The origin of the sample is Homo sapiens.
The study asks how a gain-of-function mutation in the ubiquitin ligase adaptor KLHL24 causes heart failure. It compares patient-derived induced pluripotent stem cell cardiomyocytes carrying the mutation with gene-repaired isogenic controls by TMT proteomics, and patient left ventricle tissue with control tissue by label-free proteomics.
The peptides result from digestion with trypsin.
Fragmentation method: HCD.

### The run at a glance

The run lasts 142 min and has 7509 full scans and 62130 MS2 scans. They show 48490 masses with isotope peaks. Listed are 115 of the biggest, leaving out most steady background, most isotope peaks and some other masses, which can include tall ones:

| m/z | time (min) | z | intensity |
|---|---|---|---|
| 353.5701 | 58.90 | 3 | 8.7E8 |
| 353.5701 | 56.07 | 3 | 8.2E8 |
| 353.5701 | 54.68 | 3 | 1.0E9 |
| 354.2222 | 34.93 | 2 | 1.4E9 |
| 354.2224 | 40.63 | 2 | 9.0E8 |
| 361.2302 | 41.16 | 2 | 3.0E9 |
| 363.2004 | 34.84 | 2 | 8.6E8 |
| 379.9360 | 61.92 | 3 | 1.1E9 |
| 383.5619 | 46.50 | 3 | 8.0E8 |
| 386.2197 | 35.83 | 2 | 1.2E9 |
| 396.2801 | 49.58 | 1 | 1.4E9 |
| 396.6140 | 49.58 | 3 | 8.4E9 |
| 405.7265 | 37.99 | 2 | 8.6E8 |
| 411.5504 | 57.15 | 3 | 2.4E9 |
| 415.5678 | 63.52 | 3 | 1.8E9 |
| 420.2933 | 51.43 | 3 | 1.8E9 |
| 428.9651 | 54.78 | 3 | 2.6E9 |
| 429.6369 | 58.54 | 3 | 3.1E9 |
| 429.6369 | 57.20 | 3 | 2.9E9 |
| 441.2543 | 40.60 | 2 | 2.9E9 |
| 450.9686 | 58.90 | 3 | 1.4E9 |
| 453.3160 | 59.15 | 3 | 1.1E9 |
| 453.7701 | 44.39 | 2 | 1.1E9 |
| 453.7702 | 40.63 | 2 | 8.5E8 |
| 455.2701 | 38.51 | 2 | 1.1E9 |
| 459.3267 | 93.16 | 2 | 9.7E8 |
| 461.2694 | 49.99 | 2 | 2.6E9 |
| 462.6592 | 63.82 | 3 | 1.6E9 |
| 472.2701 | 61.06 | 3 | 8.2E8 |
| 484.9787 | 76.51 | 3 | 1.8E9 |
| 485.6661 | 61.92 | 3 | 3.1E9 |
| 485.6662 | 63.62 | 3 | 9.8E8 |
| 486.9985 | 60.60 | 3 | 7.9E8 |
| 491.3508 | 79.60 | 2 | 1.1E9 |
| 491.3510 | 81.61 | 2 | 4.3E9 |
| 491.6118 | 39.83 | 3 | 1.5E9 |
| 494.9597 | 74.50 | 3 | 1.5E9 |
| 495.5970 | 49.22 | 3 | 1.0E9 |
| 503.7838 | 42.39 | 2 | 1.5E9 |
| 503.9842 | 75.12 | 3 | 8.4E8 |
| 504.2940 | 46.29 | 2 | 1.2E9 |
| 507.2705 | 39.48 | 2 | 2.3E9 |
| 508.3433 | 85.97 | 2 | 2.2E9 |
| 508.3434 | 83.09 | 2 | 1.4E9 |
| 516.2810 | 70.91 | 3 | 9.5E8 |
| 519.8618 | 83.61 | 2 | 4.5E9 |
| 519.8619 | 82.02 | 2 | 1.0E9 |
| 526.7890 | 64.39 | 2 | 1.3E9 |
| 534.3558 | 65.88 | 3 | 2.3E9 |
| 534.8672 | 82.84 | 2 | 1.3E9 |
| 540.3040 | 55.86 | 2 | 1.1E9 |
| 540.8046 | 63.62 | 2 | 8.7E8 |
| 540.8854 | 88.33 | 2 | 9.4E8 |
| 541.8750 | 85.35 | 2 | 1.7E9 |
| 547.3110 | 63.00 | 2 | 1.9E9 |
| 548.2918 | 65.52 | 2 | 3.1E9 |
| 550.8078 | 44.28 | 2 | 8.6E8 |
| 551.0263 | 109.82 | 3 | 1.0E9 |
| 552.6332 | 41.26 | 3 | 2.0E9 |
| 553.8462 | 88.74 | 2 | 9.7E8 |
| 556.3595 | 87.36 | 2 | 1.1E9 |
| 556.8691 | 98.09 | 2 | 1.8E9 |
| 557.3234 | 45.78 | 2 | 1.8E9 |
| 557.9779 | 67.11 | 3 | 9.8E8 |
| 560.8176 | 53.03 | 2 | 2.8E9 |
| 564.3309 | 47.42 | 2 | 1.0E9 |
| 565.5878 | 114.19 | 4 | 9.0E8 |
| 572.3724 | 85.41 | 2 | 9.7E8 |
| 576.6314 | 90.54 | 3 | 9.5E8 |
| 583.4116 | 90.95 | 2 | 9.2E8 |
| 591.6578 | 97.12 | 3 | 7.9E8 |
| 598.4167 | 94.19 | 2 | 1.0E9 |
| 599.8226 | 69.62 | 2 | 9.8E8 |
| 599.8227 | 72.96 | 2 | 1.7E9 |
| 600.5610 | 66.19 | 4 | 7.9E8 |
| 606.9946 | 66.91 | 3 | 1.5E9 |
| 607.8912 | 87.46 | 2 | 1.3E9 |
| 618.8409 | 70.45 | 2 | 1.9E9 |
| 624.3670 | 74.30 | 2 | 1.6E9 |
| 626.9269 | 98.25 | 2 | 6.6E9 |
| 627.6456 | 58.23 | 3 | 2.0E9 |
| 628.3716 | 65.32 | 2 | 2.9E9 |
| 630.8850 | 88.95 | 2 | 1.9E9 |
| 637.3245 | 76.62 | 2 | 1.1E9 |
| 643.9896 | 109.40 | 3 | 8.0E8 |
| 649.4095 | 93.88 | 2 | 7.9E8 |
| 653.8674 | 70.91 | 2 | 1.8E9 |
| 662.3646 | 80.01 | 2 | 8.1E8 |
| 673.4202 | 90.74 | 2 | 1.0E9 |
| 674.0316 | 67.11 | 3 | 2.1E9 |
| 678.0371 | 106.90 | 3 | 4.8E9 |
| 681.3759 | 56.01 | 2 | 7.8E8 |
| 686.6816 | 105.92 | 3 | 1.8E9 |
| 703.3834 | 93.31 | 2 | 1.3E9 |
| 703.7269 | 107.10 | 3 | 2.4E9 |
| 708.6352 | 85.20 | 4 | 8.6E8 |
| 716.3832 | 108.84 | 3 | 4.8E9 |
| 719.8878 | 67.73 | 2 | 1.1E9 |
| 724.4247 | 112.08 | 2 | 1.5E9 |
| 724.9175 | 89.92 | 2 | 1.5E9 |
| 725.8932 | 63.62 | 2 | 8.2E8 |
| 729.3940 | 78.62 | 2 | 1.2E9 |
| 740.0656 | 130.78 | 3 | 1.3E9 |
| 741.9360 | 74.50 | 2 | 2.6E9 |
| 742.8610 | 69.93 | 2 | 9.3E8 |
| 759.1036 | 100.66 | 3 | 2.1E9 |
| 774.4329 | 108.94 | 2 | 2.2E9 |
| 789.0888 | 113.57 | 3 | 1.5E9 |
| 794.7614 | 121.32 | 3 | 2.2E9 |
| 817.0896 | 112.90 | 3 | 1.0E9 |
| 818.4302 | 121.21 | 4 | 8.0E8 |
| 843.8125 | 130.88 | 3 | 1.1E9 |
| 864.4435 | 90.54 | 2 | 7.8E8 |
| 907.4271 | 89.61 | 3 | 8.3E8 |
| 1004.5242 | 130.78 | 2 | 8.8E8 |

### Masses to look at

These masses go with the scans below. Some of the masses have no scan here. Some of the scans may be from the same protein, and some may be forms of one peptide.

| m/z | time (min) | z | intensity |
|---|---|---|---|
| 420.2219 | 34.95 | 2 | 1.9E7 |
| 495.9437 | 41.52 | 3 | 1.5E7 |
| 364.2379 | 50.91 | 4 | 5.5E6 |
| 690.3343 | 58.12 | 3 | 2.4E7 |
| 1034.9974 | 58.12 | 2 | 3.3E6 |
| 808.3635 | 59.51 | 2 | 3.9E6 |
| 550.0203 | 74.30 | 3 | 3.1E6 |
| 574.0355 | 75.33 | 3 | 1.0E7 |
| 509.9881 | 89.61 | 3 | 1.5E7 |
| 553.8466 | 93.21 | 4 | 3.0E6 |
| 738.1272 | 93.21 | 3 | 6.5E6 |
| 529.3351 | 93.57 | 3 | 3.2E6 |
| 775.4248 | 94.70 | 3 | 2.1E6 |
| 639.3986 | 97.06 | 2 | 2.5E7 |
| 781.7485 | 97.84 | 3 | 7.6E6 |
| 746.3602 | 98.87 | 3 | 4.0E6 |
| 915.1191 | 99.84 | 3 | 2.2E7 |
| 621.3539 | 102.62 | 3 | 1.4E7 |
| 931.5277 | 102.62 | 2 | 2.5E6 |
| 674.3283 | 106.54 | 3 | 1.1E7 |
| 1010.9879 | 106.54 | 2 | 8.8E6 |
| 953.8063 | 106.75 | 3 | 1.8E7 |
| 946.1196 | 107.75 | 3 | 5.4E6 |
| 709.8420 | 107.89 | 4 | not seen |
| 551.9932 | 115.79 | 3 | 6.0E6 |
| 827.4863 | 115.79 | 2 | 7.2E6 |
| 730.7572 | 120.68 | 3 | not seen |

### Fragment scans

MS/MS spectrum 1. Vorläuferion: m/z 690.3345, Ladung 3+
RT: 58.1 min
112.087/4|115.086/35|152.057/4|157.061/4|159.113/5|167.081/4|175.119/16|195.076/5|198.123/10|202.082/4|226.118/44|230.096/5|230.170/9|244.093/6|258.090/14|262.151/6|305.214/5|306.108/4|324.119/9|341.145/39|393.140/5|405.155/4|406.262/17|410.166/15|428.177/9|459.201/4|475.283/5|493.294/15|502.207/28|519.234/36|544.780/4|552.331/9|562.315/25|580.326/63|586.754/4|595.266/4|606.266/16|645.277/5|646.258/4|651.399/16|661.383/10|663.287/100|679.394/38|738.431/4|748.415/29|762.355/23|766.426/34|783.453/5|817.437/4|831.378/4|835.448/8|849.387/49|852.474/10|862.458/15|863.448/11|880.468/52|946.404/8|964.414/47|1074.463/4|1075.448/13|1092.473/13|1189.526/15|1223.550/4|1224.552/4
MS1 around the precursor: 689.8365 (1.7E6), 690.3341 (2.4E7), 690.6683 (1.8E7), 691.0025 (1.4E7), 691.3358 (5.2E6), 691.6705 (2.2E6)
What each peak is:
  175.119 y1 +R
  262.151 y2 +S
  519.234 y4 +PC(+57.02)
  606.266 y5 +S
  663.287 y6 +G
  762.355 y7 +V
  849.387 y8 +S
  964.414 y9 +D
  1092.473 y10 +Q
  1189.526 y11 +P
  595.266 y11²⁺
  406.262 b1 +(+304.21)-T
  493.294 b2 +S
  580.326 b3 +S
  679.394 b4 +V
  766.426 b5 +S
  880.468 b6 +N
  405.155 y3-NH3
  502.207 y4-NH3
  645.277 y6-H2O
  646.258 y6-NH3
  831.378 y8-H2O
  946.404 y9-H2O
  1074.463 y10-H2O
  1075.448 y10-NH3
  586.754 y11-NH3²⁺
  475.283 b2-H2O
  562.315 b3-H2O
  661.383 b4-H2O
  748.415 b5-H2O
  862.458 b6-H2O
  863.448 b6-NH3
  552.331 a3
  651.399 a4
  738.431 a5
  852.474 a6
  198.123 internal PQ-CO
  202.082 internal SN
  226.118 internal PQ
  230.096 internal PC(+57.02)-CO
  244.093 internal QD
  258.090 internal PC(+57.02)
  341.145 internal PQD
  428.177 internal PQDS
  112.087 imm R-NH3
  305.214 cleaved tag
Possible sequences: {"(+304.21)-TSSVSNPQDSVGSPC(+57.02)SR": "very strong, 99%"}
From: Paxillin (PXN, P49023)

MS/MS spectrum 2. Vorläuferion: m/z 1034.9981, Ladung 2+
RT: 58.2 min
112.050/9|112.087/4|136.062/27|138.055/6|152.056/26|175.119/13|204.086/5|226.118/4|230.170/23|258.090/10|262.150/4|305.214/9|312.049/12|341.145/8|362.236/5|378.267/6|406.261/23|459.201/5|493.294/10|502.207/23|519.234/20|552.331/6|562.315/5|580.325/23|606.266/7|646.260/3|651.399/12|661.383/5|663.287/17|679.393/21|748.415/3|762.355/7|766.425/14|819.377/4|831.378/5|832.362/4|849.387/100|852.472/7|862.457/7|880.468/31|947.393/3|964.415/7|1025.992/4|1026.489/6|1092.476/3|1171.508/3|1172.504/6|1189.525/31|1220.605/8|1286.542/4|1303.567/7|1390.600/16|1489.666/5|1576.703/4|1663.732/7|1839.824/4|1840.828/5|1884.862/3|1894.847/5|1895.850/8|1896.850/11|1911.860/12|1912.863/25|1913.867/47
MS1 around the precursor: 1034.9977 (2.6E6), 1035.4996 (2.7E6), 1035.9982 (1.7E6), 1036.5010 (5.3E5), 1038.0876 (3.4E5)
Same neutral mass as scan 1, in a different charge state and at about the same time. Recurring here: that scan's y4, y5, y6, y7, y8, y9, y10 and y11.
What each peak is:
  175.119 y1 +R
  262.150 y2 +S
  519.234 y4 +PC(+57.02)
  606.266 y5 +S
  663.287 y6 +G
  762.355 y7 +V
  849.387 y8 +S
  964.415 y9 +D
  1092.476 y10 +Q
  1189.525 y11 +P
  1303.567 y12 +N
  1390.600 y13 +S
  1489.666 y14 +V
  1576.703 y15 +S
  1663.732 y16 +S
  832.362 y16²⁺
  406.261 b1 +(+304.21)-T
  493.294 b2 +S
  580.325 b3 +S
  679.393 b4 +V
  766.425 b5 +S
  880.468 b6 +N
  1220.605 b9 +PQD
  502.207 y4-NH3
  646.260 y6-NH3
  831.378 y8-H2O
  947.393 y9-NH3
  1171.508 y11-H2O
  1172.504 y11-NH3
  1286.542 y12-NH3
  562.315 b3-H2O
  661.383 b4-H2O
  748.415 b5-H2O
  862.457 b6-H2O
  378.267 a1
  552.331 a3
  651.399 a4
  852.472 a6
  1025.992 precursor-H2O²⁺
  1026.489 precursor-NH3²⁺
  226.118 internal PQ
  258.090 internal PC(+57.02)
  341.145 internal PQD
  112.087 imm R-NH3
  305.214 cleaved tag
Possible sequences: {"(+304.21)-TSSVSNPQDSVGSPC(+57.02)SR": "very strong, 99%"}
From: Paxillin (PXN, P49023)

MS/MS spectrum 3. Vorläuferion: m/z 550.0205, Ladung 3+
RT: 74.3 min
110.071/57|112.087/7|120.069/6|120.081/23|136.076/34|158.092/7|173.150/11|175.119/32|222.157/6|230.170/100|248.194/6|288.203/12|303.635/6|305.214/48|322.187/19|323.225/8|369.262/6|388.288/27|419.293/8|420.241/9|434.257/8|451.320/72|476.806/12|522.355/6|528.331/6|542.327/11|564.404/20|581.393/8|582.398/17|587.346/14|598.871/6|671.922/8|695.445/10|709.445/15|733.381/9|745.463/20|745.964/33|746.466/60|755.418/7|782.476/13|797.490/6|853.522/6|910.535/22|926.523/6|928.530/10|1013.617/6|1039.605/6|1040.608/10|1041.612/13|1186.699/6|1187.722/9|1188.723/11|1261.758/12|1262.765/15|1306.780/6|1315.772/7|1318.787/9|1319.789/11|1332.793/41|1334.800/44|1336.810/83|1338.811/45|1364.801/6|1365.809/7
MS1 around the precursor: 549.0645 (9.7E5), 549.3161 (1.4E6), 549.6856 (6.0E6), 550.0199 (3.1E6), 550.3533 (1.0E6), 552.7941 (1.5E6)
What each peak is:
  451.320 y1 +K(+304.21)
  564.404 y2 +L
  695.445 y3 +M
  782.476 y4 +S
  910.535 y6 +GA
  369.262 b1²⁺ +(+304.21)-K(+304.21)
  476.806 b4²⁺ +GAS
  542.327 b5²⁺ +M
  598.871 b6²⁺ +L
  305.214 cleaved tag
Possible sequences: {"(+304.21)-K(+304.21)GASMLK(+304.21) selected as M+1": "very strong, 99%"}
From: Protein NDNF (NDNF, Q8TB73)

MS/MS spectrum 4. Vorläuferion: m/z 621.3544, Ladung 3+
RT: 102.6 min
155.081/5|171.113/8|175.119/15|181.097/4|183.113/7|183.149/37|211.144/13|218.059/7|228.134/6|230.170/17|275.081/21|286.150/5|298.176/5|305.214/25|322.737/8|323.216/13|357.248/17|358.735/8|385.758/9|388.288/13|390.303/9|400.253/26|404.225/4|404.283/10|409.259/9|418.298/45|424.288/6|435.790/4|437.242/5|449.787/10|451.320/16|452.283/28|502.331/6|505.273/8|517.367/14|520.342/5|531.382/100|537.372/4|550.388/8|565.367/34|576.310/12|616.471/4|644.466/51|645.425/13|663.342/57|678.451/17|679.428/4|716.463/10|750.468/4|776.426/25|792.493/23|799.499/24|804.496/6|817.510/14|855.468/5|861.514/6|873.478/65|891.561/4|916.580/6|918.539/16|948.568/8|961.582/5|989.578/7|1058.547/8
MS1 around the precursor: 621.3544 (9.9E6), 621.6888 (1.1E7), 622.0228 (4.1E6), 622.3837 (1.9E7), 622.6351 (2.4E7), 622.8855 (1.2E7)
What each peak is:
  175.119 y1 +R
  404.225 y3 +TQ
  505.273 y4 +T
  576.310 y5 +A
  663.342 y6 +S
  776.426 y7 +L
  873.478 y8 +P
  437.242 y8²⁺
  418.298 b1 +(+304.21)-L
  531.382 b2 +L
  644.466 b3 +L
  804.496 b4 +C(+57.02)
  861.514 b5 +G
  918.539 b6 +G
  989.578 b7 +A
  286.150 y2-NH3
  855.468 y8-H2O
  390.303 a1
  616.471 a3
  961.582 a7
  183.149 internal PL-CO
  211.144 internal PL
  218.059 internal C(+57.02)G
  275.081 internal C(+57.02)GG
  298.176 internal PLS
  305.214 cleaved tag
Possible sequences: {"(+304.21)-LLLC(+57.02)GGAPLSATTQR": "very strong, 99%"}
From: Fatty acid CoA ligase Acsl3 (ACSL3, O95573)

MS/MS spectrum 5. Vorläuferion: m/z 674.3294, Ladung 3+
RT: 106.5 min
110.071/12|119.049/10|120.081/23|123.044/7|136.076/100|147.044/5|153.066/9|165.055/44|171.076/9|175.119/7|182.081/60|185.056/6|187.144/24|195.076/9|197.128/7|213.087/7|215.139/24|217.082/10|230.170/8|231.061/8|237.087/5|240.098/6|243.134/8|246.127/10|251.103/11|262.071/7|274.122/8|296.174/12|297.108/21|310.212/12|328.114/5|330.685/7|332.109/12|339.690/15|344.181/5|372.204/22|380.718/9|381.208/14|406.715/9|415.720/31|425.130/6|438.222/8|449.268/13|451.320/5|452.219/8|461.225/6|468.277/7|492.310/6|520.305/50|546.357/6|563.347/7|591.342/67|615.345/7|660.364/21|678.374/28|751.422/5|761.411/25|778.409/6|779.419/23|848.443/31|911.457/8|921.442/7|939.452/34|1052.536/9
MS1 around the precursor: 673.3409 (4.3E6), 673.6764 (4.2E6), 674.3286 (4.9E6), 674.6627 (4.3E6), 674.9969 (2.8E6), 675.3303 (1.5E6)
What each peak is:
  182.081 y1 +Y
  297.108 y2 +D
  449.268 b2 +(+304.21)-GS
  520.305 b3 +A
  591.342 b4 +A
  678.374 b5 +S
  779.419 b6 +T
  939.452 b7 +C(+57.02)
  1052.536 b8 +I
  660.364 b5-H2O
  761.411 b6-H2O
  921.442 b7-H2O
  492.310 a3
  563.347 a4
  751.422 a6
  911.457 a7
  187.144 internal LT-CO
  197.128 internal LT-H2O
  215.139 internal LT
  217.082 internal TD
  231.061 internal DD
  243.134 internal IE
  246.127 internal C(+57.02)I-CO
  274.122 internal C(+57.02)I
  332.109 internal TDD
  344.181 internal TIE
  136.076 imm Y
Possible sequences: {"(+304.21)-GSAASTC(+57.02)ILTIETDDY": "very strong, 99%"}
From: Isoform 2 of Nexilin (NEXN, Q0ZGT2-2)

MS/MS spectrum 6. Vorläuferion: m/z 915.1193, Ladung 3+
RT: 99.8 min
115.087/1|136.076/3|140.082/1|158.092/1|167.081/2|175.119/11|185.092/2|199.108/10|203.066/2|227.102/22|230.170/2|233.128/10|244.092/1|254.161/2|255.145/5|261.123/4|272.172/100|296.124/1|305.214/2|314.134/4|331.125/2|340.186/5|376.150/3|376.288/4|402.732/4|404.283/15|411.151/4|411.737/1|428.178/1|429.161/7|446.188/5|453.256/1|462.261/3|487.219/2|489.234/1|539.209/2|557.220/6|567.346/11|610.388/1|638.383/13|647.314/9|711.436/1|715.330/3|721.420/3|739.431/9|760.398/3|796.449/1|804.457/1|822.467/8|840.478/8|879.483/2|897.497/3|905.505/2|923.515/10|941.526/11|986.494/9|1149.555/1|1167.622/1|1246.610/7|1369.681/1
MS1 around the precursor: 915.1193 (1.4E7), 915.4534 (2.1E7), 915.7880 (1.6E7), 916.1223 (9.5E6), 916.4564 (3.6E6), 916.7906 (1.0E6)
What each peak is:
  175.119 y1 +R
  272.172 y2 +P
  647.314 y5 +PYD
  760.398 y6 +L
  986.494 y8 +PE
  1149.555 y9 +Y
  1246.610 y10 +P
  404.283 b1 +(+304.21)-V
  567.346 b2 +Y
  638.383 b3 +A
  739.431 b4 +T
  840.478 b5 +T
  941.526 b6 +T
  1167.622 b8 +PE
  1369.681 b10 +SD
  158.092 y1-NH3
  254.161 y2-H2O
  255.145 y2-NH3
  721.420 b4-H2O
  822.467 b5-H2O
  923.515 b6-H2O
  376.288 a1
  610.388 a3
  711.436 a4
  199.108 internal TP
  203.066 internal SD
  227.102 internal PE
  233.128 internal PY-CO
  244.092 internal DQ
  261.123 internal PY
  296.124 internal PES-H2O
  314.134 internal PES
  331.125 internal SDQ
  340.186 internal PEL
  376.150 internal PYD
  428.178 internal SDQP
  429.161 internal PESD
  487.219 internal PYPE
  489.234 internal LPYD
  557.220 internal PESDQ
  715.330 internal PELPYD
  136.076 imm Y
  305.214 cleaved tag
Possible sequences: {"(+304.21)-VYATTTPESDQPYPELPYDPR": "very strong, 99%"}
From: Protein NDNF (NDNF, Q8TB73)

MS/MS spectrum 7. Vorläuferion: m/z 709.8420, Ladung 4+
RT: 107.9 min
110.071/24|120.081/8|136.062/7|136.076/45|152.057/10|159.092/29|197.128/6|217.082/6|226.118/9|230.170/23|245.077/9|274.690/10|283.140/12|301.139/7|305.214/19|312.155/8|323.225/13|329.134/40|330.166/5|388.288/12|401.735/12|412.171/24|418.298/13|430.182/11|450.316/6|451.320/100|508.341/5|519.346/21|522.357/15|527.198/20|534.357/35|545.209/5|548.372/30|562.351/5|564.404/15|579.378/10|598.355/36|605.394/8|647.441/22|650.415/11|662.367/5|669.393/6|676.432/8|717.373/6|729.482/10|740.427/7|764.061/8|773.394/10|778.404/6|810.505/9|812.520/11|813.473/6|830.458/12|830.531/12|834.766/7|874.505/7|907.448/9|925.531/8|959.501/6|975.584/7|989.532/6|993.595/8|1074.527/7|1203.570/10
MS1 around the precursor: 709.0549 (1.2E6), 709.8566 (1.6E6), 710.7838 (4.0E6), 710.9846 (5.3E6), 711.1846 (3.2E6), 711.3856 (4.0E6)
What each peak is:
  451.320 y1 +K(+304.21)
  564.404 y2 +L
  778.404 b4
  907.448 b5 +E
  159.092 imm W
  305.214 cleaved tag
Possible sequences: {"(+304.21)-GTWEELC(+57.02)NSC(+57.02)EMENEVLK(+304.21)": "weak, 60%", "something else": "weak, 40%"}
From: Fatty acid CoA ligase Acsl3 (ACSL3, O95573), if the peptide is right

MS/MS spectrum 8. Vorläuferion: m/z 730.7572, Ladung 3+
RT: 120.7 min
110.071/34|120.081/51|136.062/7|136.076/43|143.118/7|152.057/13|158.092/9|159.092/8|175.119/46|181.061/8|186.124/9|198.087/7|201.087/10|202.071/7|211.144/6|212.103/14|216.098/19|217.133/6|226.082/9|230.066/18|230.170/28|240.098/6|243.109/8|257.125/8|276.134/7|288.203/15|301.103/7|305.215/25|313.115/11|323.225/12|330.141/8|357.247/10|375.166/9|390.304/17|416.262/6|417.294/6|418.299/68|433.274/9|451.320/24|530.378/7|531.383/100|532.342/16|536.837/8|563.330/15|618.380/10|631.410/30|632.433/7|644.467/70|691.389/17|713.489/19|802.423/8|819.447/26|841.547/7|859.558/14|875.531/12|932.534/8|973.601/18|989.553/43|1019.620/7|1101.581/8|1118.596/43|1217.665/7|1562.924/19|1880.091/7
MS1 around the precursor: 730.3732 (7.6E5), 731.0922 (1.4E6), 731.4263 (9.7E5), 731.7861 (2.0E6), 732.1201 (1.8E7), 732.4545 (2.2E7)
What each peak is:
  175.119 y1 +R
  288.203 y2 +L
  416.262 y3 +Q
  563.330 y4 +F
  691.389 y5 +Q
  819.447 y6 +Q
  932.534 y7 +I
  989.553 y8 +G
  1118.596 y9 +E
  1217.665 y10 +V
  418.299 b1 +(+304.21)-L
  531.383 b2 +L
  644.467 b3 +L
  859.558 b5 +SQ
  973.601 b6 +N
  158.092 y1-NH3
  802.423 y6-NH3
  713.489 b4-H2O
  841.547 b5-H2O
  390.304 a1
  198.087 internal SQ-H2O
  216.098 internal SQ
  243.109 internal QN
  257.125 internal QQ
  276.134 internal QF
  330.141 internal SQN
  120.081 imm F
  305.215 cleaved tag
Possible sequences: {"(+304.21)-LLLSQNVEGIQQFQLR": "very strong, 99%"}
From: Protein NDNF (NDNF, Q8TB73)

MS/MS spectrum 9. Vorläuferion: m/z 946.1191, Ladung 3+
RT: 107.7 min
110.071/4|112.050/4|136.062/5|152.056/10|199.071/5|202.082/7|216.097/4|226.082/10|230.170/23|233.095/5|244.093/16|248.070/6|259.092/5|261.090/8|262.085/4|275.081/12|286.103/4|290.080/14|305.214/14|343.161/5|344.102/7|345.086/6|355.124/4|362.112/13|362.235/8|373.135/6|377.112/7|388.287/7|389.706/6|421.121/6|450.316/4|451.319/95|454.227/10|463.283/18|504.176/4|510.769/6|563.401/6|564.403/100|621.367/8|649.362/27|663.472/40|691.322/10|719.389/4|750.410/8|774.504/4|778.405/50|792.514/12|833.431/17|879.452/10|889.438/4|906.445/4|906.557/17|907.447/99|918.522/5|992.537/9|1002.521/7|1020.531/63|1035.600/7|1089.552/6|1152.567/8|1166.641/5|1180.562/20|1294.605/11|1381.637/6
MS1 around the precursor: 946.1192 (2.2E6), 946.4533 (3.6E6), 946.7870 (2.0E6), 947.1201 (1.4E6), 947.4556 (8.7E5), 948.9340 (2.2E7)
What each peak is:
  451.319 y1 +K(+304.21)
  564.403 y2 +L
  663.472 y3 +V
  792.514 y4 +E
  906.557 y5 +N
  1035.600 y6 +E
  1166.641 y7 +M
  362.235 b1 +(+304.21)-G
  463.283 b2 +T
  649.362 b3 +W
  778.405 b4 +E
  907.447 b5 +E
  1020.531 b6 +L
  1180.562 b7 +C(+57.02)
  1294.605 b8 +N
  1381.637 b9 +S
  774.504 y4-H2O
  889.438 b5-H2O
  1002.521 b6-H2O
  621.367 a3
  750.410 a4
  879.452 a5
  992.537 a6
  1152.567 a7
  202.082 internal NS
  216.097 internal EN-CO
  226.082 internal EN-H2O
  233.095 internal EM-CO
  244.093 internal EN
  248.070 internal SC(+57.02)
  259.092 internal EE
  261.090 internal EM
  262.085 internal C(+57.02)E-CO
  275.081 internal C(+57.02)N
  290.080 internal C(+57.02)E
  343.161 internal NEV
  344.102 internal C(+57.02)NS-H2O
  355.124 internal ENE-H2O
  362.112 internal C(+57.02)NS
  373.135 internal ENE
  377.112 internal SC(+57.02)E
  421.121 internal C(+57.02)EM
  504.176 internal EMEN
  305.214 cleaved tag
Possible sequences: {"(+304.21)-GTWEELC(+57.02)NSC(+57.02)EMENEVLK(+304.21)": "very strong, 99%"}
From: Fatty acid CoA ligase Acsl3 (ACSL3, O95573)

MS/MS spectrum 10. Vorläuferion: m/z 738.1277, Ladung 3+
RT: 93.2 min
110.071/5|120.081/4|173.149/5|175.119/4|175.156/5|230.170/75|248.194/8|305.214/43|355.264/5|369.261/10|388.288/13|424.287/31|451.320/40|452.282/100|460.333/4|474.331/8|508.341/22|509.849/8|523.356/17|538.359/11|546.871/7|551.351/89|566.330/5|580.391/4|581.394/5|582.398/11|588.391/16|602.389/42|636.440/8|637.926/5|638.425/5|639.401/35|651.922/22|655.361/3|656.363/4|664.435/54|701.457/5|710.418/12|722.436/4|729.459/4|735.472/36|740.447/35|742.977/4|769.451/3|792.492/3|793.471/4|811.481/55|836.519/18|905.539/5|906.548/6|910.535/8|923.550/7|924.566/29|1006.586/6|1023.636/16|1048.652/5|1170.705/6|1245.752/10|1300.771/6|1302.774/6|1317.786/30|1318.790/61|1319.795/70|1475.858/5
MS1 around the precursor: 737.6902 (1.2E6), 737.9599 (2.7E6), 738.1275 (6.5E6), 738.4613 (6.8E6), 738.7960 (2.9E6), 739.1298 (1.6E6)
What each peak is:
  451.320 y1 +K(+304.21)
  508.341 y2 +G
  710.418 y4 +AM
  910.535 y6 +VT
  1475.858 y12
  369.261 b1²⁺ +(+304.21)-K(+304.21)
  474.331 b3²⁺ +PI
  509.849 b4²⁺ +A
  538.359 b5²⁺ +G
  602.389 b6²⁺ +Q
  651.922 b7²⁺ +V
  701.457 b8²⁺ +V
  742.977 b9-H2O²⁺
  566.330 internal PIAGQV
  305.214 cleaved tag
Possible sequences: {"(+304.21)-K(+304.21)PIAGQVVTAMGK(+304.21)": "very strong, 99%"}
From: Paxillin (PXN, P49023)
Another precursor seems to contribute: (+304.21)-FVIATSTK(+304.21) [z=2] - b2 551.351, y3 639.401, b3 664.435, b4 735.472, y4 740.447, y5 811.481, b5 836.519, b6 923.550, y6 924.566, y7 1023.636

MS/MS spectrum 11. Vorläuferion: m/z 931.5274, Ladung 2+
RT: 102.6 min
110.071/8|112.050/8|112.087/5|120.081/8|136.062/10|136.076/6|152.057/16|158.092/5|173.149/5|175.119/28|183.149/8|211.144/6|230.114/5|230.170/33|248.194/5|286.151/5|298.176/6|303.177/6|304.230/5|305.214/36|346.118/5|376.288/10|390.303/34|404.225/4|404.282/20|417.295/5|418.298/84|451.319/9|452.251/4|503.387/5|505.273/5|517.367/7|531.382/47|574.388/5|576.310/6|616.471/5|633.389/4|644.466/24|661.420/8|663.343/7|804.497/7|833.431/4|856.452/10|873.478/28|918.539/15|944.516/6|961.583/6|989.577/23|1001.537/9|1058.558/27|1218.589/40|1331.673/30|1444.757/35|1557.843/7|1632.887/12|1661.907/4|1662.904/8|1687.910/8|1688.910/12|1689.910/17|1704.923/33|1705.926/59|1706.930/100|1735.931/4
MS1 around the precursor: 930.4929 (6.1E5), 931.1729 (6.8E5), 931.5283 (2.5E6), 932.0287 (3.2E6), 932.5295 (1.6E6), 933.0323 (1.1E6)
The same neutral mass as scan 4, in a different charge state and at about the same time. Shared peaks include that scan's b6, b7, y1, y3, y4, y5, y6 and y8.
What each peak is:
  175.119 y1 +R
  303.177 y2 +Q
  404.225 y3 +T
  505.273 y4 +T
  576.310 y5 +A
  663.343 y6 +S
  873.478 y8 +PL
  944.516 y9 +A
  1001.537 y10 +G
  1058.558 y11 +G
  1218.589 y12 +C(+57.02)
  1331.673 y13 +L
  1444.757 y14 +L
  418.298 b1 +(+304.21)-L
  531.382 b2 +L
  644.466 b3 +L
  804.497 b4 +C(+57.02)
  918.539 b6 +GG
  989.577 b7 +A
  158.092 y1-NH3
  286.151 y2-NH3
  856.452 y8-NH3
  390.303 a1
  503.387 a2
  616.471 a3
  961.583 a7
  183.149 internal PL-CO
  211.144 internal PL
  230.114 internal TQ
  298.176 internal PLS
  346.118 internal C(+57.02)GGA
  112.087 imm R-NH3
  305.214 cleaved tag
Possible sequences: {"(+304.21)-LLLC(+57.02)GGAPLSATTQR": "very strong, 99%"}
From: Fatty acid CoA ligase Acsl3 (ACSL3, O95573)

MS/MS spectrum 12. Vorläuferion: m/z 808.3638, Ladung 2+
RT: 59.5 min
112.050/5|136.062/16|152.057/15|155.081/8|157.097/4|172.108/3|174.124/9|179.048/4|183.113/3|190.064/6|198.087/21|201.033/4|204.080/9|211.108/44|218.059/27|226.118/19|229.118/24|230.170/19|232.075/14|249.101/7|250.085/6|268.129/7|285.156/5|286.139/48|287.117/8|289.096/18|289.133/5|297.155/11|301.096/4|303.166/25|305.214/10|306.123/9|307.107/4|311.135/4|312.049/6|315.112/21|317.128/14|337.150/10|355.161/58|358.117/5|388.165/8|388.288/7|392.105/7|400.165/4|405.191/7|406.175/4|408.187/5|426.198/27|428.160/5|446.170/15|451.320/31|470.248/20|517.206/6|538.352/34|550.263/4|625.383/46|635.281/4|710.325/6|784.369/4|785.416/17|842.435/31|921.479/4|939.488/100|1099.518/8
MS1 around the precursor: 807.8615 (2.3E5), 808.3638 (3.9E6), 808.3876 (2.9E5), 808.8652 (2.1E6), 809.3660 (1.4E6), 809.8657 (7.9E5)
What each peak is:
  451.320 y1 +K(+304.21)
  538.352 y2 +S
  625.383 y3 +S
  785.416 y4 +C(+57.02)
  842.435 y5 +G
  939.488 y6 +P
  470.248 y6²⁺
  1099.518 y7 +C(+57.02)
  550.263 y7²⁺
  229.118 b2 +(+42.01)-SV
  286.139 b3 +G
  446.170 b4 +C(+57.02)
  517.206 b5 +A
  921.479 y6-H2O
  211.108 b2-H2O
  268.129 b3-H2O
  428.160 b4-H2O
  155.081 internal PG
  157.097 internal VG
  190.064 internal GC(+57.02)-CO
  204.080 internal C(+57.02)A-CO
  218.059 internal GC(+57.02)
  232.075 internal C(+57.02)A
  289.096 internal GC(+57.02)A
  315.112 internal C(+57.02)PG
  317.128 internal VGC(+57.02)
  388.165 internal VGC(+57.02)A
  392.105 internal C(+57.02)AC(+57.02)
  305.214 cleaved tag
Possible sequences: {"(+42.01)-SVGC(+57.02)AC(+57.02)PGC(+57.02)SSK(+304.21)": "very strong, 99%"}
From: LIM domain-binding protein 1 (LDB1, Q86U70)

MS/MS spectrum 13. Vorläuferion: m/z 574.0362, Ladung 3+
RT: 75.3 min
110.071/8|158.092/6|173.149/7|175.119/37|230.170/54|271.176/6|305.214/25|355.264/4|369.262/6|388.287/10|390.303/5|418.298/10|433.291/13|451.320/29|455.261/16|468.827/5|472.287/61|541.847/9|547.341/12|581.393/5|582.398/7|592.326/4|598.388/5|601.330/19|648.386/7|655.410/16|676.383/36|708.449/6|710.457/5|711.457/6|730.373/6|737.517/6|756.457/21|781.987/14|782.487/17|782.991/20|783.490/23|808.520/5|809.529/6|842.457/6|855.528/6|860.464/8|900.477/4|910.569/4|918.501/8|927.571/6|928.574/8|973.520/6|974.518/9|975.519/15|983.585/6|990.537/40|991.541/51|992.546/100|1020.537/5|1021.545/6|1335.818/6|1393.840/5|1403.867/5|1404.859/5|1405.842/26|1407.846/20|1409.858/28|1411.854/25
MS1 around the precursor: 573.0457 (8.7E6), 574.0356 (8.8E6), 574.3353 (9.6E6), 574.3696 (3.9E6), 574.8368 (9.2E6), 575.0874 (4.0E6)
What each peak is:
  451.320 y1 +K(+304.21)
  598.388 y2 +F
  655.410 y3 +G
  756.457 y4 +T
  855.528 y5 +V
  983.585 y6 +Q
  737.517 b1 +(+304.21)-K(+304.21)
  369.262 b1²⁺
  433.291 b2²⁺ +Q
  305.214 cleaved tag
Possible sequences: {"(+304.21)-K(+304.21)QVTGFK(+304.21)": "strong, 90%"}
From: Sorting nexin-18 (SNX18, Q96RF0)

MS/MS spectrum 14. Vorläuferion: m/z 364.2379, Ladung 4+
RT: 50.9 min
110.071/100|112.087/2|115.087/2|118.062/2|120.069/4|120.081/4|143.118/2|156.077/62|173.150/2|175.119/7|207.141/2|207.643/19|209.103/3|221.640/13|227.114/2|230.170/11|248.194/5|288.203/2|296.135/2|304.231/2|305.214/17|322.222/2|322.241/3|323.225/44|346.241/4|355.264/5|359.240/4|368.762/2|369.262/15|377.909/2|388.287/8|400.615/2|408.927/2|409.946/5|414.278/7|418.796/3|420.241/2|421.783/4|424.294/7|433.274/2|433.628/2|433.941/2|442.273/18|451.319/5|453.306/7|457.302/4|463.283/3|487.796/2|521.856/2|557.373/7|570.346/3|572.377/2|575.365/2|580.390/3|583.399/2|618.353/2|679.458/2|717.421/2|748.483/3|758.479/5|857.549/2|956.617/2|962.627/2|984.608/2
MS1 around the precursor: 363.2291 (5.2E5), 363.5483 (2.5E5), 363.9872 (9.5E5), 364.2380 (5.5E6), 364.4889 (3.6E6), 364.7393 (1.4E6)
What each peak is:
  175.119 y1 +R
  288.203 y2 +L
  618.353 y5 +TQT
  717.421 y6 +V
  369.262 b1²⁺ +(+304.21)-K(+304.21)
  418.796 b2²⁺ +V
  575.365 b5-NH3²⁺
  112.087 imm R-NH3
  305.214 cleaved tag
Possible sequences: {"(+304.21)-K(+304.21)VTQTLR": "strong, 90%"}
From: Lateral signaling target protein 2 homolog (ZFYVE28, Q9HCC9)

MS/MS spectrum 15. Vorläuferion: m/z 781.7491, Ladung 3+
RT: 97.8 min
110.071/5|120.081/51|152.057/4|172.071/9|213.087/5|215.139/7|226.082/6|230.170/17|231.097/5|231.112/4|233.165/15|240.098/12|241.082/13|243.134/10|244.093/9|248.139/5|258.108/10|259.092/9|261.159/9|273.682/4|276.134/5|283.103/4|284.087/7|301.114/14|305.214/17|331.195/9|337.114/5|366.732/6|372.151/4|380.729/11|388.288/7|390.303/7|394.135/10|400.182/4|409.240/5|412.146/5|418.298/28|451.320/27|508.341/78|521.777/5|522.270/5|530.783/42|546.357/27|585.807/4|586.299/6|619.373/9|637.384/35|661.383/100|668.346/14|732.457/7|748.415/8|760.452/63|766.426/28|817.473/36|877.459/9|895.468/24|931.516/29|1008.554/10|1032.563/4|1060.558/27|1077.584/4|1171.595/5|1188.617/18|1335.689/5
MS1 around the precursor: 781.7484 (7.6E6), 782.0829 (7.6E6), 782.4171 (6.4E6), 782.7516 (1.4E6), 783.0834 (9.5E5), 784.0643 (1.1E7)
What each peak is:
  451.320 y1 +K(+304.21)
  508.341 y2 +G
  637.384 y3 +E
  766.426 y4 +E
  895.468 y5 +E
  1008.554 y6 +L
  418.298 b1 +(+304.21)-L
  546.357 b2 +Q
  661.383 b3 +D
  760.452 b4 +V
  817.473 b5 +G
  931.516 b6 +N
  1060.558 b7 +E
  1188.617 b8 +Q
  1335.689 b9 +F
  619.373 y3-H2O
  748.415 y4-H2O
  877.459 y5-H2O
  1171.595 b8-NH3
  390.303 a1
  732.457 a4
  1032.563 a7
  172.071 internal GN
  215.139 internal LE-CO
  231.097 internal EE-CO
  233.165 internal FL-CO
  240.098 internal EQ-H2O
  241.082 internal EE-H2O
  243.134 internal LE
  244.093 internal QD
  248.139 internal QF-CO
  258.108 internal EQ
  259.092 internal EE
  261.159 internal FL
  276.134 internal QF
  283.103 internal GNE-H2O
  301.114 internal GNE
  372.151 internal NEQ
  400.182 internal QDVG
  120.081 imm F
  305.214 cleaved tag
Possible sequences: {"(+304.21)-LQDVGNEQFLEEEGK(+304.21)": "very strong, 99%"}
From: Threonine synthase-like 1 (THNSL1, Q8IYQ7)

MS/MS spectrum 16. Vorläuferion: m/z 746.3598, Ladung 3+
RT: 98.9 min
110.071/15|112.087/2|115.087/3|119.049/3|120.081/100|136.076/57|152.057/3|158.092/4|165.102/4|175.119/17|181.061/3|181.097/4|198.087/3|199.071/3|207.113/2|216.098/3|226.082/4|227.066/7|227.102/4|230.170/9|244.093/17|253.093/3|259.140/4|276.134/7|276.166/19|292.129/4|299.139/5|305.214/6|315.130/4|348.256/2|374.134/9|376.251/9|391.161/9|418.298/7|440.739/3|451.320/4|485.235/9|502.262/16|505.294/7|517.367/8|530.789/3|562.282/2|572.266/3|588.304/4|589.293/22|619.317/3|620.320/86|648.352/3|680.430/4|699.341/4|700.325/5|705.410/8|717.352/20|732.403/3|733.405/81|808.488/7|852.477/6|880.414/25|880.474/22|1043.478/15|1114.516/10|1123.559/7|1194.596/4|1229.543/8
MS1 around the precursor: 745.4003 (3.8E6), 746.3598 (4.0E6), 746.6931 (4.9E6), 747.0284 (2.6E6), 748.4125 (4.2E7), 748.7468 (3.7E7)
What each peak is:
  175.119 y1 +R
  276.166 y2 +T
  502.262 y4 +PE
  589.293 y5 +S
  717.352 y6 +Q
  880.414 y7 +Y
  1043.478 y8 +Y
  1114.516 y9 +A
  1229.543 y10 +D
  376.251 b1 +(+304.21)-A
  505.294 b2 +E
  620.320 b3 +D
  733.405 b4 +L
  880.474 b5 +F
  1123.559 b7 +QD
  1194.596 b8 +A
  158.092 y1-NH3
  259.140 y2-NH3
  485.235 y4-NH3
  572.266 y5-NH3
  699.341 y6-H2O
  700.325 y6-NH3
  348.256 a1
  705.410 a4
  852.477 a5
  198.087 internal QS-H2O
  216.098 internal QS
  227.102 internal PE
  244.093 internal QD
  276.134 internal FQ
  292.129 internal YQ
  315.130 internal QDA
  391.161 internal FQD
  112.087 imm R-NH3
  120.081 imm F
  136.076 imm Y
  305.214 cleaved tag
Possible sequences: {"(+304.21)-AEDLFQDAYYQSPETR": "very strong, 99%"}
From: Probable bifunctional dTTP/UTP pyrophosphatase/methyltransferase protein (ASMTL, O95671)

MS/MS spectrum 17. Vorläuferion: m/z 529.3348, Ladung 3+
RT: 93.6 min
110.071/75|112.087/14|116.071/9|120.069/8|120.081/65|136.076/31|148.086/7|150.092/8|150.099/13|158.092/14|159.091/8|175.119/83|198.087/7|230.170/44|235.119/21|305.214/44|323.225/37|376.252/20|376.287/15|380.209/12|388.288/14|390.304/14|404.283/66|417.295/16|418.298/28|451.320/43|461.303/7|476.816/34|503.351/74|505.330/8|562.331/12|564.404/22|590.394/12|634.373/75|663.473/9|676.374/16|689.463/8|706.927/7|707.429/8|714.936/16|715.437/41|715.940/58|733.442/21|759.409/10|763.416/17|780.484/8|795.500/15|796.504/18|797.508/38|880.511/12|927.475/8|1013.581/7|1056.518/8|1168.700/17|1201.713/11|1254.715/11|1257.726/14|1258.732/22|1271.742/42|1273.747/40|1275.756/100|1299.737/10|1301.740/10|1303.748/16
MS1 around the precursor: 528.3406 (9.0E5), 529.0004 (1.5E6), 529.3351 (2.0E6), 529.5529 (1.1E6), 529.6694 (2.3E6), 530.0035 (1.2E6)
What each peak is:
  175.119 y1 +R
  476.816 y5²⁺
  1168.700 y7 +TD
  418.298 b1 +(+304.21)-I
  634.373 b3 +TD
  733.442 b4 +V
  880.511 b5 +F
  158.092 y1-NH3
  590.394 y2-NH3
  689.463 y3-NH3
  715.437 b4-H2O
  390.304 a1
  112.087 imm R-NH3
  120.081 imm F
  305.214 cleaved tag
Possible sequences: {"(+304.21)-ITDVFVK(+304.21)R": "very strong, 99%"}
From: Protein NDNF (NDNF, Q8TB73)

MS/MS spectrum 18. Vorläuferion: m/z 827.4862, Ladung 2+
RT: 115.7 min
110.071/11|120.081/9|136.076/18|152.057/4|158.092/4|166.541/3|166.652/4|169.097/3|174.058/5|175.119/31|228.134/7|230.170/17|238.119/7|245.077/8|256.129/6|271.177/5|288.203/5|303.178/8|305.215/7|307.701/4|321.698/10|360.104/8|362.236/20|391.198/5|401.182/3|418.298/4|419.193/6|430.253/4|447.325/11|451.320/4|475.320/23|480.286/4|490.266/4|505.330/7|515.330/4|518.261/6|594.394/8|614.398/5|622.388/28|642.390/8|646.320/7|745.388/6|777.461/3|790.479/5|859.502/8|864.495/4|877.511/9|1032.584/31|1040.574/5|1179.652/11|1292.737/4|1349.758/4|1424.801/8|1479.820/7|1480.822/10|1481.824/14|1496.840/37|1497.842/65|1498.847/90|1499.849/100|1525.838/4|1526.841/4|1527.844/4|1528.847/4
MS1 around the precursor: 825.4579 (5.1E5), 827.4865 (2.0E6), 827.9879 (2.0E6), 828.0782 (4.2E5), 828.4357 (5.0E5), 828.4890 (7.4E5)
What each peak is:
  175.119 y1 +R
  288.203 y2 +I
  515.330 y4 +QV
  614.398 y5 +V
  777.461 y6 +Y
  864.495 y7 +S
  1032.584 y9 +PA
  1179.652 y10 +F
  1292.737 y11 +L
  362.236 b1 +(+304.21)-G
  475.320 b2 +L
  622.388 b3 +F
  790.479 b5 +PA
  877.511 b6 +S
  1040.574 b7 +Y
  158.092 y1-NH3
  271.177 y2-NH3
  859.502 b6-H2O
  447.325 a2
  594.394 a3
  238.119 internal PAS-H2O
  256.129 internal PAS
  391.198 internal YVQ
  419.193 internal PASY
  490.266 internal YVQV
  518.261 internal PASYV
  646.320 internal PASYVQ
  120.081 imm F
  136.076 imm Y
  305.215 cleaved tag
Possible sequences: {"(+304.21)-GLFPASYVQVIR": "very strong, 99%"}
From: Sorting nexin-18 (SNX18, Q96RF0)

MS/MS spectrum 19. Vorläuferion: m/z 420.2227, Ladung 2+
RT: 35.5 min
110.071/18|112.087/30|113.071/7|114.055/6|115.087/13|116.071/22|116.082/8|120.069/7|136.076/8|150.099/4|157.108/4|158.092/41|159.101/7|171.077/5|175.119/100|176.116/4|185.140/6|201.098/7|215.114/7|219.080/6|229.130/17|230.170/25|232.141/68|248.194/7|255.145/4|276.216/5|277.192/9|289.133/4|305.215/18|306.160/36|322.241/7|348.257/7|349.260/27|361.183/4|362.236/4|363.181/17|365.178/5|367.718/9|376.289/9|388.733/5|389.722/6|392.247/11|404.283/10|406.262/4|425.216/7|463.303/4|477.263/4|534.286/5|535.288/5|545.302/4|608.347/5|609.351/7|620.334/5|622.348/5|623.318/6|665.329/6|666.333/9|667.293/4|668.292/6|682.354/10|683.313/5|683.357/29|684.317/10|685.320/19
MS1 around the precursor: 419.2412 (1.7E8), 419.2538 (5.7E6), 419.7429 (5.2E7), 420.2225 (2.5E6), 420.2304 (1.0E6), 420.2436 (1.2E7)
What each peak is: -
Possible sequences: unknown

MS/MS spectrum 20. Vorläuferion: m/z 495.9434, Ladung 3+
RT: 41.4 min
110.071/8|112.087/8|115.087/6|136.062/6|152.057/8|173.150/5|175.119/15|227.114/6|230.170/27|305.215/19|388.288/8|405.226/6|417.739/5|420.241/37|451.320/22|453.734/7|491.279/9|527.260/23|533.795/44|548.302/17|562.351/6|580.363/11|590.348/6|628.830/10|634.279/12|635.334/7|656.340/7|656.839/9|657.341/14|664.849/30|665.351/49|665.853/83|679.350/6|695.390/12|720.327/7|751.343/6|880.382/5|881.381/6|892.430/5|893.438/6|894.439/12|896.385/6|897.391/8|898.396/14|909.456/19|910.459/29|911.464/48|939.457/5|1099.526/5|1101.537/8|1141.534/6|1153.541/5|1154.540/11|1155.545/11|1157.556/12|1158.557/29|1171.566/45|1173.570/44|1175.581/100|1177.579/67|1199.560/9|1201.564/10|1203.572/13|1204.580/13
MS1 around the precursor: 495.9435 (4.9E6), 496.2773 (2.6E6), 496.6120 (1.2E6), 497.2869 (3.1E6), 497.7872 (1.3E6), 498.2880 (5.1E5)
What each peak is:
  451.320 y1 +K(+304.21)
  580.363 y2 +E
  695.390 y3 +D
  533.795 y7²⁺
  420.241 b1 +(+304.21)-D
  491.279 b2 +A
  548.302 b3 +G
  635.334 b4 +S
  453.734 b6²⁺ +RD
  562.351 y2-H2O
  417.739 y4-NH3²⁺
  112.087 imm R-NH3
  305.215 cleaved tag
Possible sequences: {"(+304.21)-DAGSRDEK(+304.21)": "very strong, 99%"}
From: Probable bifunctional dTTP/UTP pyrophosphatase/methyltransferase protein (ASMTL, O95671)

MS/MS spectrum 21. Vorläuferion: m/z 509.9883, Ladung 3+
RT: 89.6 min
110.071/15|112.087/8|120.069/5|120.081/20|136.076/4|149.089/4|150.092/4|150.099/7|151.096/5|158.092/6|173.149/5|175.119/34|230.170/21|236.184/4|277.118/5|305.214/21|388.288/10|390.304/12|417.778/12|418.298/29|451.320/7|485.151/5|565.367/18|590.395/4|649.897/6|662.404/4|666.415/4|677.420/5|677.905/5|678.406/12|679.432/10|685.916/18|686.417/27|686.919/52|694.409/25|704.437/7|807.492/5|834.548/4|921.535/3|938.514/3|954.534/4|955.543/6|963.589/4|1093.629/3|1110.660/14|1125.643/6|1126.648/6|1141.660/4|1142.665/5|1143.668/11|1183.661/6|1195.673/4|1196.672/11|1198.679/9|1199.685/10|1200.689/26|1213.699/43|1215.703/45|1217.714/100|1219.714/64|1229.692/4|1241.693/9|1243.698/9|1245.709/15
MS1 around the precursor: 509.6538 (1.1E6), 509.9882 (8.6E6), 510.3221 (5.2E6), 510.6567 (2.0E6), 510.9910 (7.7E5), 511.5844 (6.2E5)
What each peak is:
  175.119 y1 +R
  834.548 y4 +LNK(+304.21)
  417.778 y4²⁺
  963.589 y5 +E
  1110.660 y6 +F
  418.298 b1 +(+304.21)-I
  565.367 b2 +F
  694.409 b3 +E
  807.492 b4 +L
  921.535 b5 +N
  677.420 b6²⁺ +K(+304.21)
  158.092 y1-NH3
  590.395 y2-NH3
  704.437 y3-NH3
  1093.629 y6-NH3
  390.304 a1
  666.415 a3
  112.087 imm R-NH3
  120.081 imm F
  305.214 cleaved tag
Possible sequences: {"(+304.21)-IFELNK(+304.21)R": "very strong, 99%"}
From: LIM domain-binding protein 1 (LDB1, Q86U70)

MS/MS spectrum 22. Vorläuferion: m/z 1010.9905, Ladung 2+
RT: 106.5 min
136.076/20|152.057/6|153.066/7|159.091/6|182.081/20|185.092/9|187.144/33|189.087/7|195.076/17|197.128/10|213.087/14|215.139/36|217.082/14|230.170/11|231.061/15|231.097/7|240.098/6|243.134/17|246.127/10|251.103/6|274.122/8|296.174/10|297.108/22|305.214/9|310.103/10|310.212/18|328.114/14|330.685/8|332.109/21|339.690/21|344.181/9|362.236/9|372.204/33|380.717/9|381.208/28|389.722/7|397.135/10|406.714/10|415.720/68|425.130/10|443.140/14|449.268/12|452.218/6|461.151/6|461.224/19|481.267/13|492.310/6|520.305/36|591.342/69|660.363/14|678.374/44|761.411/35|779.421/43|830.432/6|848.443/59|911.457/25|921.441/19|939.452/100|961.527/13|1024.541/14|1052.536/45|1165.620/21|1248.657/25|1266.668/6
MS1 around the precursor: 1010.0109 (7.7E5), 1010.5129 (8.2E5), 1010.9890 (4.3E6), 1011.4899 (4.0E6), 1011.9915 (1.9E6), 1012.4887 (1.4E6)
Same neutral mass as scan 5, at another charge and at about the same time. The peaks in common include scan 5's b3, b4, b5, b6, b7, b8, y1 and y2.
What each peak is:
  182.081 y1 +Y
  297.108 y2 +D
  362.236 b1 +(+304.21)-G
  449.268 b2 +S
  520.305 b3 +A
  591.342 b4 +A
  678.374 b5 +S
  779.421 b6 +T
  939.452 b7 +C(+57.02)
  1052.536 b8 +I
  1165.620 b9 +L
  1266.668 b10 +T
  660.363 b5-H2O
  761.411 b6-H2O
  921.441 b7-H2O
  1248.657 b10-H2O
  492.310 a3
  911.457 a7
  1024.541 a8
  187.144 internal LT-CO
  189.087 internal ST
  197.128 internal LT-H2O
  213.087 internal ET-H2O
  215.139 internal LT
  217.082 internal TD
  231.061 internal DD
  231.097 internal ET
  243.134 internal IE
  246.127 internal C(+57.02)I-CO
  274.122 internal C(+57.02)I
  332.109 internal TDD
  344.181 internal TIE
  461.151 internal ETDD
  136.076 imm Y
  305.214 cleaved tag
Possible sequences: {"(+304.21)-GSAASTC(+57.02)ILTIETDDY": "very strong, 99%"}
From: Isoform 2 of Nexilin (NEXN, Q0ZGT2-2)

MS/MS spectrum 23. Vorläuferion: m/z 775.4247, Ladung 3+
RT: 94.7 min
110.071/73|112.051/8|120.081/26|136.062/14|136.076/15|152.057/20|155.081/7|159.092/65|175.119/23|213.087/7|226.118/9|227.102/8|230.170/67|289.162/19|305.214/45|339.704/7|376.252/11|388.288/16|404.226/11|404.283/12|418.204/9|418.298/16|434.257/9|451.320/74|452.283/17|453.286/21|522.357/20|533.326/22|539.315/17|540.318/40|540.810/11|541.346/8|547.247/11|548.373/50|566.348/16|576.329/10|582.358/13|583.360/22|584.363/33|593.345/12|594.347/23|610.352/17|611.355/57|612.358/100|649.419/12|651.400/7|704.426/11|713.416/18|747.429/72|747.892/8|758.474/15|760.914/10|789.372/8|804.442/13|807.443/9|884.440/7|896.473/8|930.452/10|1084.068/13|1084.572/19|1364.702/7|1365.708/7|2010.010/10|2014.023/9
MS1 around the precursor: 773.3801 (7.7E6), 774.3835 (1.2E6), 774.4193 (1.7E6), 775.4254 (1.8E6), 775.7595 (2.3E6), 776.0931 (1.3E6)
What each peak is:
  175.119 y1 +R
  289.162 y2 +N
  418.204 y3 +E
  547.247 y4 +E
  789.372 y6 +LE
  760.914 y10²⁺
  896.473 y13²⁺ +VGN(+0.98)
  418.298 b1 +(+304.21)-L
  533.326 b2 +D
  804.442 b5 +VGN(+0.98)
  305.214 cleaved tag
Possible sequences: {"(+304.21)-LDVGN(+0.98)AEVK(+304.21)LEEENR": "strong, 90%"}
From: B-cell receptor-associated protein 31 (BCAP31, P51572)

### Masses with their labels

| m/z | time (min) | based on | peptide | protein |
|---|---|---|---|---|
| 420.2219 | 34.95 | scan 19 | not assigned | - |
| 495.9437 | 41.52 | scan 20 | (+304.21)-DAGSRDEK(+304.21) | ASMTL |
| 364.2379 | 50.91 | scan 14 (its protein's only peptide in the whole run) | (+304.21)-K(+304.21)VTQTLR | ZFYVE28 (rests on one peptide) |
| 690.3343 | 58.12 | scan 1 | (+304.21)-TSSVSNPQDSVGSPC(+57.02)SR | PXN |
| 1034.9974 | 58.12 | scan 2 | (+304.21)-TSSVSNPQDSVGSPC(+57.02)SR | PXN |
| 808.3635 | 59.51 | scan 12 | (+42.01)-SVGC(+57.02)AC(+57.02)PGC(+57.02)SSK(+304.21) | LDB1 |
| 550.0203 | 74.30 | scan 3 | (+304.21)-K(+304.21)GASMLK(+304.21) selected as M+1 | NDNF |
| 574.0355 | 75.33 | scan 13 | (+304.21)-K(+304.21)QVTGFK(+304.21) | SNX18 |
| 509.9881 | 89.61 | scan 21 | (+304.21)-IFELNK(+304.21)R | LDB1 |
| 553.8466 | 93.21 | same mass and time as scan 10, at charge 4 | (+304.21)-K(+304.21)PIAGQVVTAMGK(+304.21) | PXN |
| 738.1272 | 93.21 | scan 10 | (+304.21)-K(+304.21)PIAGQVVTAMGK(+304.21) | PXN |
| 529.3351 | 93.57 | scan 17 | (+304.21)-ITDVFVK(+304.21)R | NDNF |
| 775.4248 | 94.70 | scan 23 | (+304.21)-LDVGN(+0.98)AEVK(+304.21)LEEENR | BCAP31 |
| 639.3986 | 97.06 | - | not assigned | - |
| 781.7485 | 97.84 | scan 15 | (+304.21)-LQDVGNEQFLEEEGK(+304.21) | THNSL1 |
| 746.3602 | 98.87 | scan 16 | (+304.21)-AEDLFQDAYYQSPETR | ASMTL |
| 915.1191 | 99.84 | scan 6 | (+304.21)-VYATTTPESDQPYPELPYDPR | NDNF |
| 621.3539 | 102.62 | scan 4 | (+304.21)-LLLC(+57.02)GGAPLSATTQR | ACSL3 |
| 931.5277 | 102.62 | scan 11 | (+304.21)-LLLC(+57.02)GGAPLSATTQR | ACSL3 |
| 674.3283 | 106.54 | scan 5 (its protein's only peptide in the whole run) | (+304.21)-GSAASTC(+57.02)ILTIETDDY | NEXN (rests on one peptide) |
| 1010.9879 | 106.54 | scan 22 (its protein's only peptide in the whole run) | (+304.21)-GSAASTC(+57.02)ILTIETDDY | NEXN (rests on one peptide) |
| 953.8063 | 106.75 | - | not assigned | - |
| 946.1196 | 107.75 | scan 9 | (+304.21)-GTWEELC(+57.02)NSC(+57.02)EMENEVLK(+304.21) | ACSL3 |
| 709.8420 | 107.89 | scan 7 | (+304.21)-GTWEELC(+57.02)NSC(+57.02)EMENEVLK(+304.21) (uncertain) | ACSL3, if the peptide is right |
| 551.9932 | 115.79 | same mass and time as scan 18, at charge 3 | (+304.21)-GLFPASYVQVIR | SNX18 |
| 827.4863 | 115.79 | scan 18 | (+304.21)-GLFPASYVQVIR | SNX18 |
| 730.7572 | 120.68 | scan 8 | (+304.21)-LLLSQNVEGIQQFQLR | NDNF |

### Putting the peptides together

- Scans 1, 2 and 10: 2 peptides of Paxillin (PXN, P49023). These scans cover residues 94-110 and 363-375 of its 591 residues.
- Scans 3, 6, 8 and 17: 4 peptides of Protein NDNF (NDNF, Q8TB73). These scans cover residues 161-181, 350-357, 395-410 and 426-432 of its 568 residues.
- Scans 4, 9 and 11: 2 peptides of Fatty acid CoA ligase Acsl3 (ACSL3, O95573). These scans cover residues 447-461 and 643-660 of its 720 residues. Scan 7 may belong here too.
- Scans 12 and 21: 2 peptides of LIM domain-binding protein 1 (LDB1, Q86U70). These scans cover residues 2-13 and 71-77 of its 411 residues.
- Scans 13 and 18: 2 peptides of Sorting nexin-18 (SNX18, Q96RF0). These scans cover residues 49-60 and 455-461 of its 628 residues.
- Scans 16 and 20: 2 peptides of Probable bifunctional dTTP/UTP pyrophosphatase/methyltransferase protein (ASMTL, O95671). These scans cover residues 252-259 and 410-425 of its 621 residues.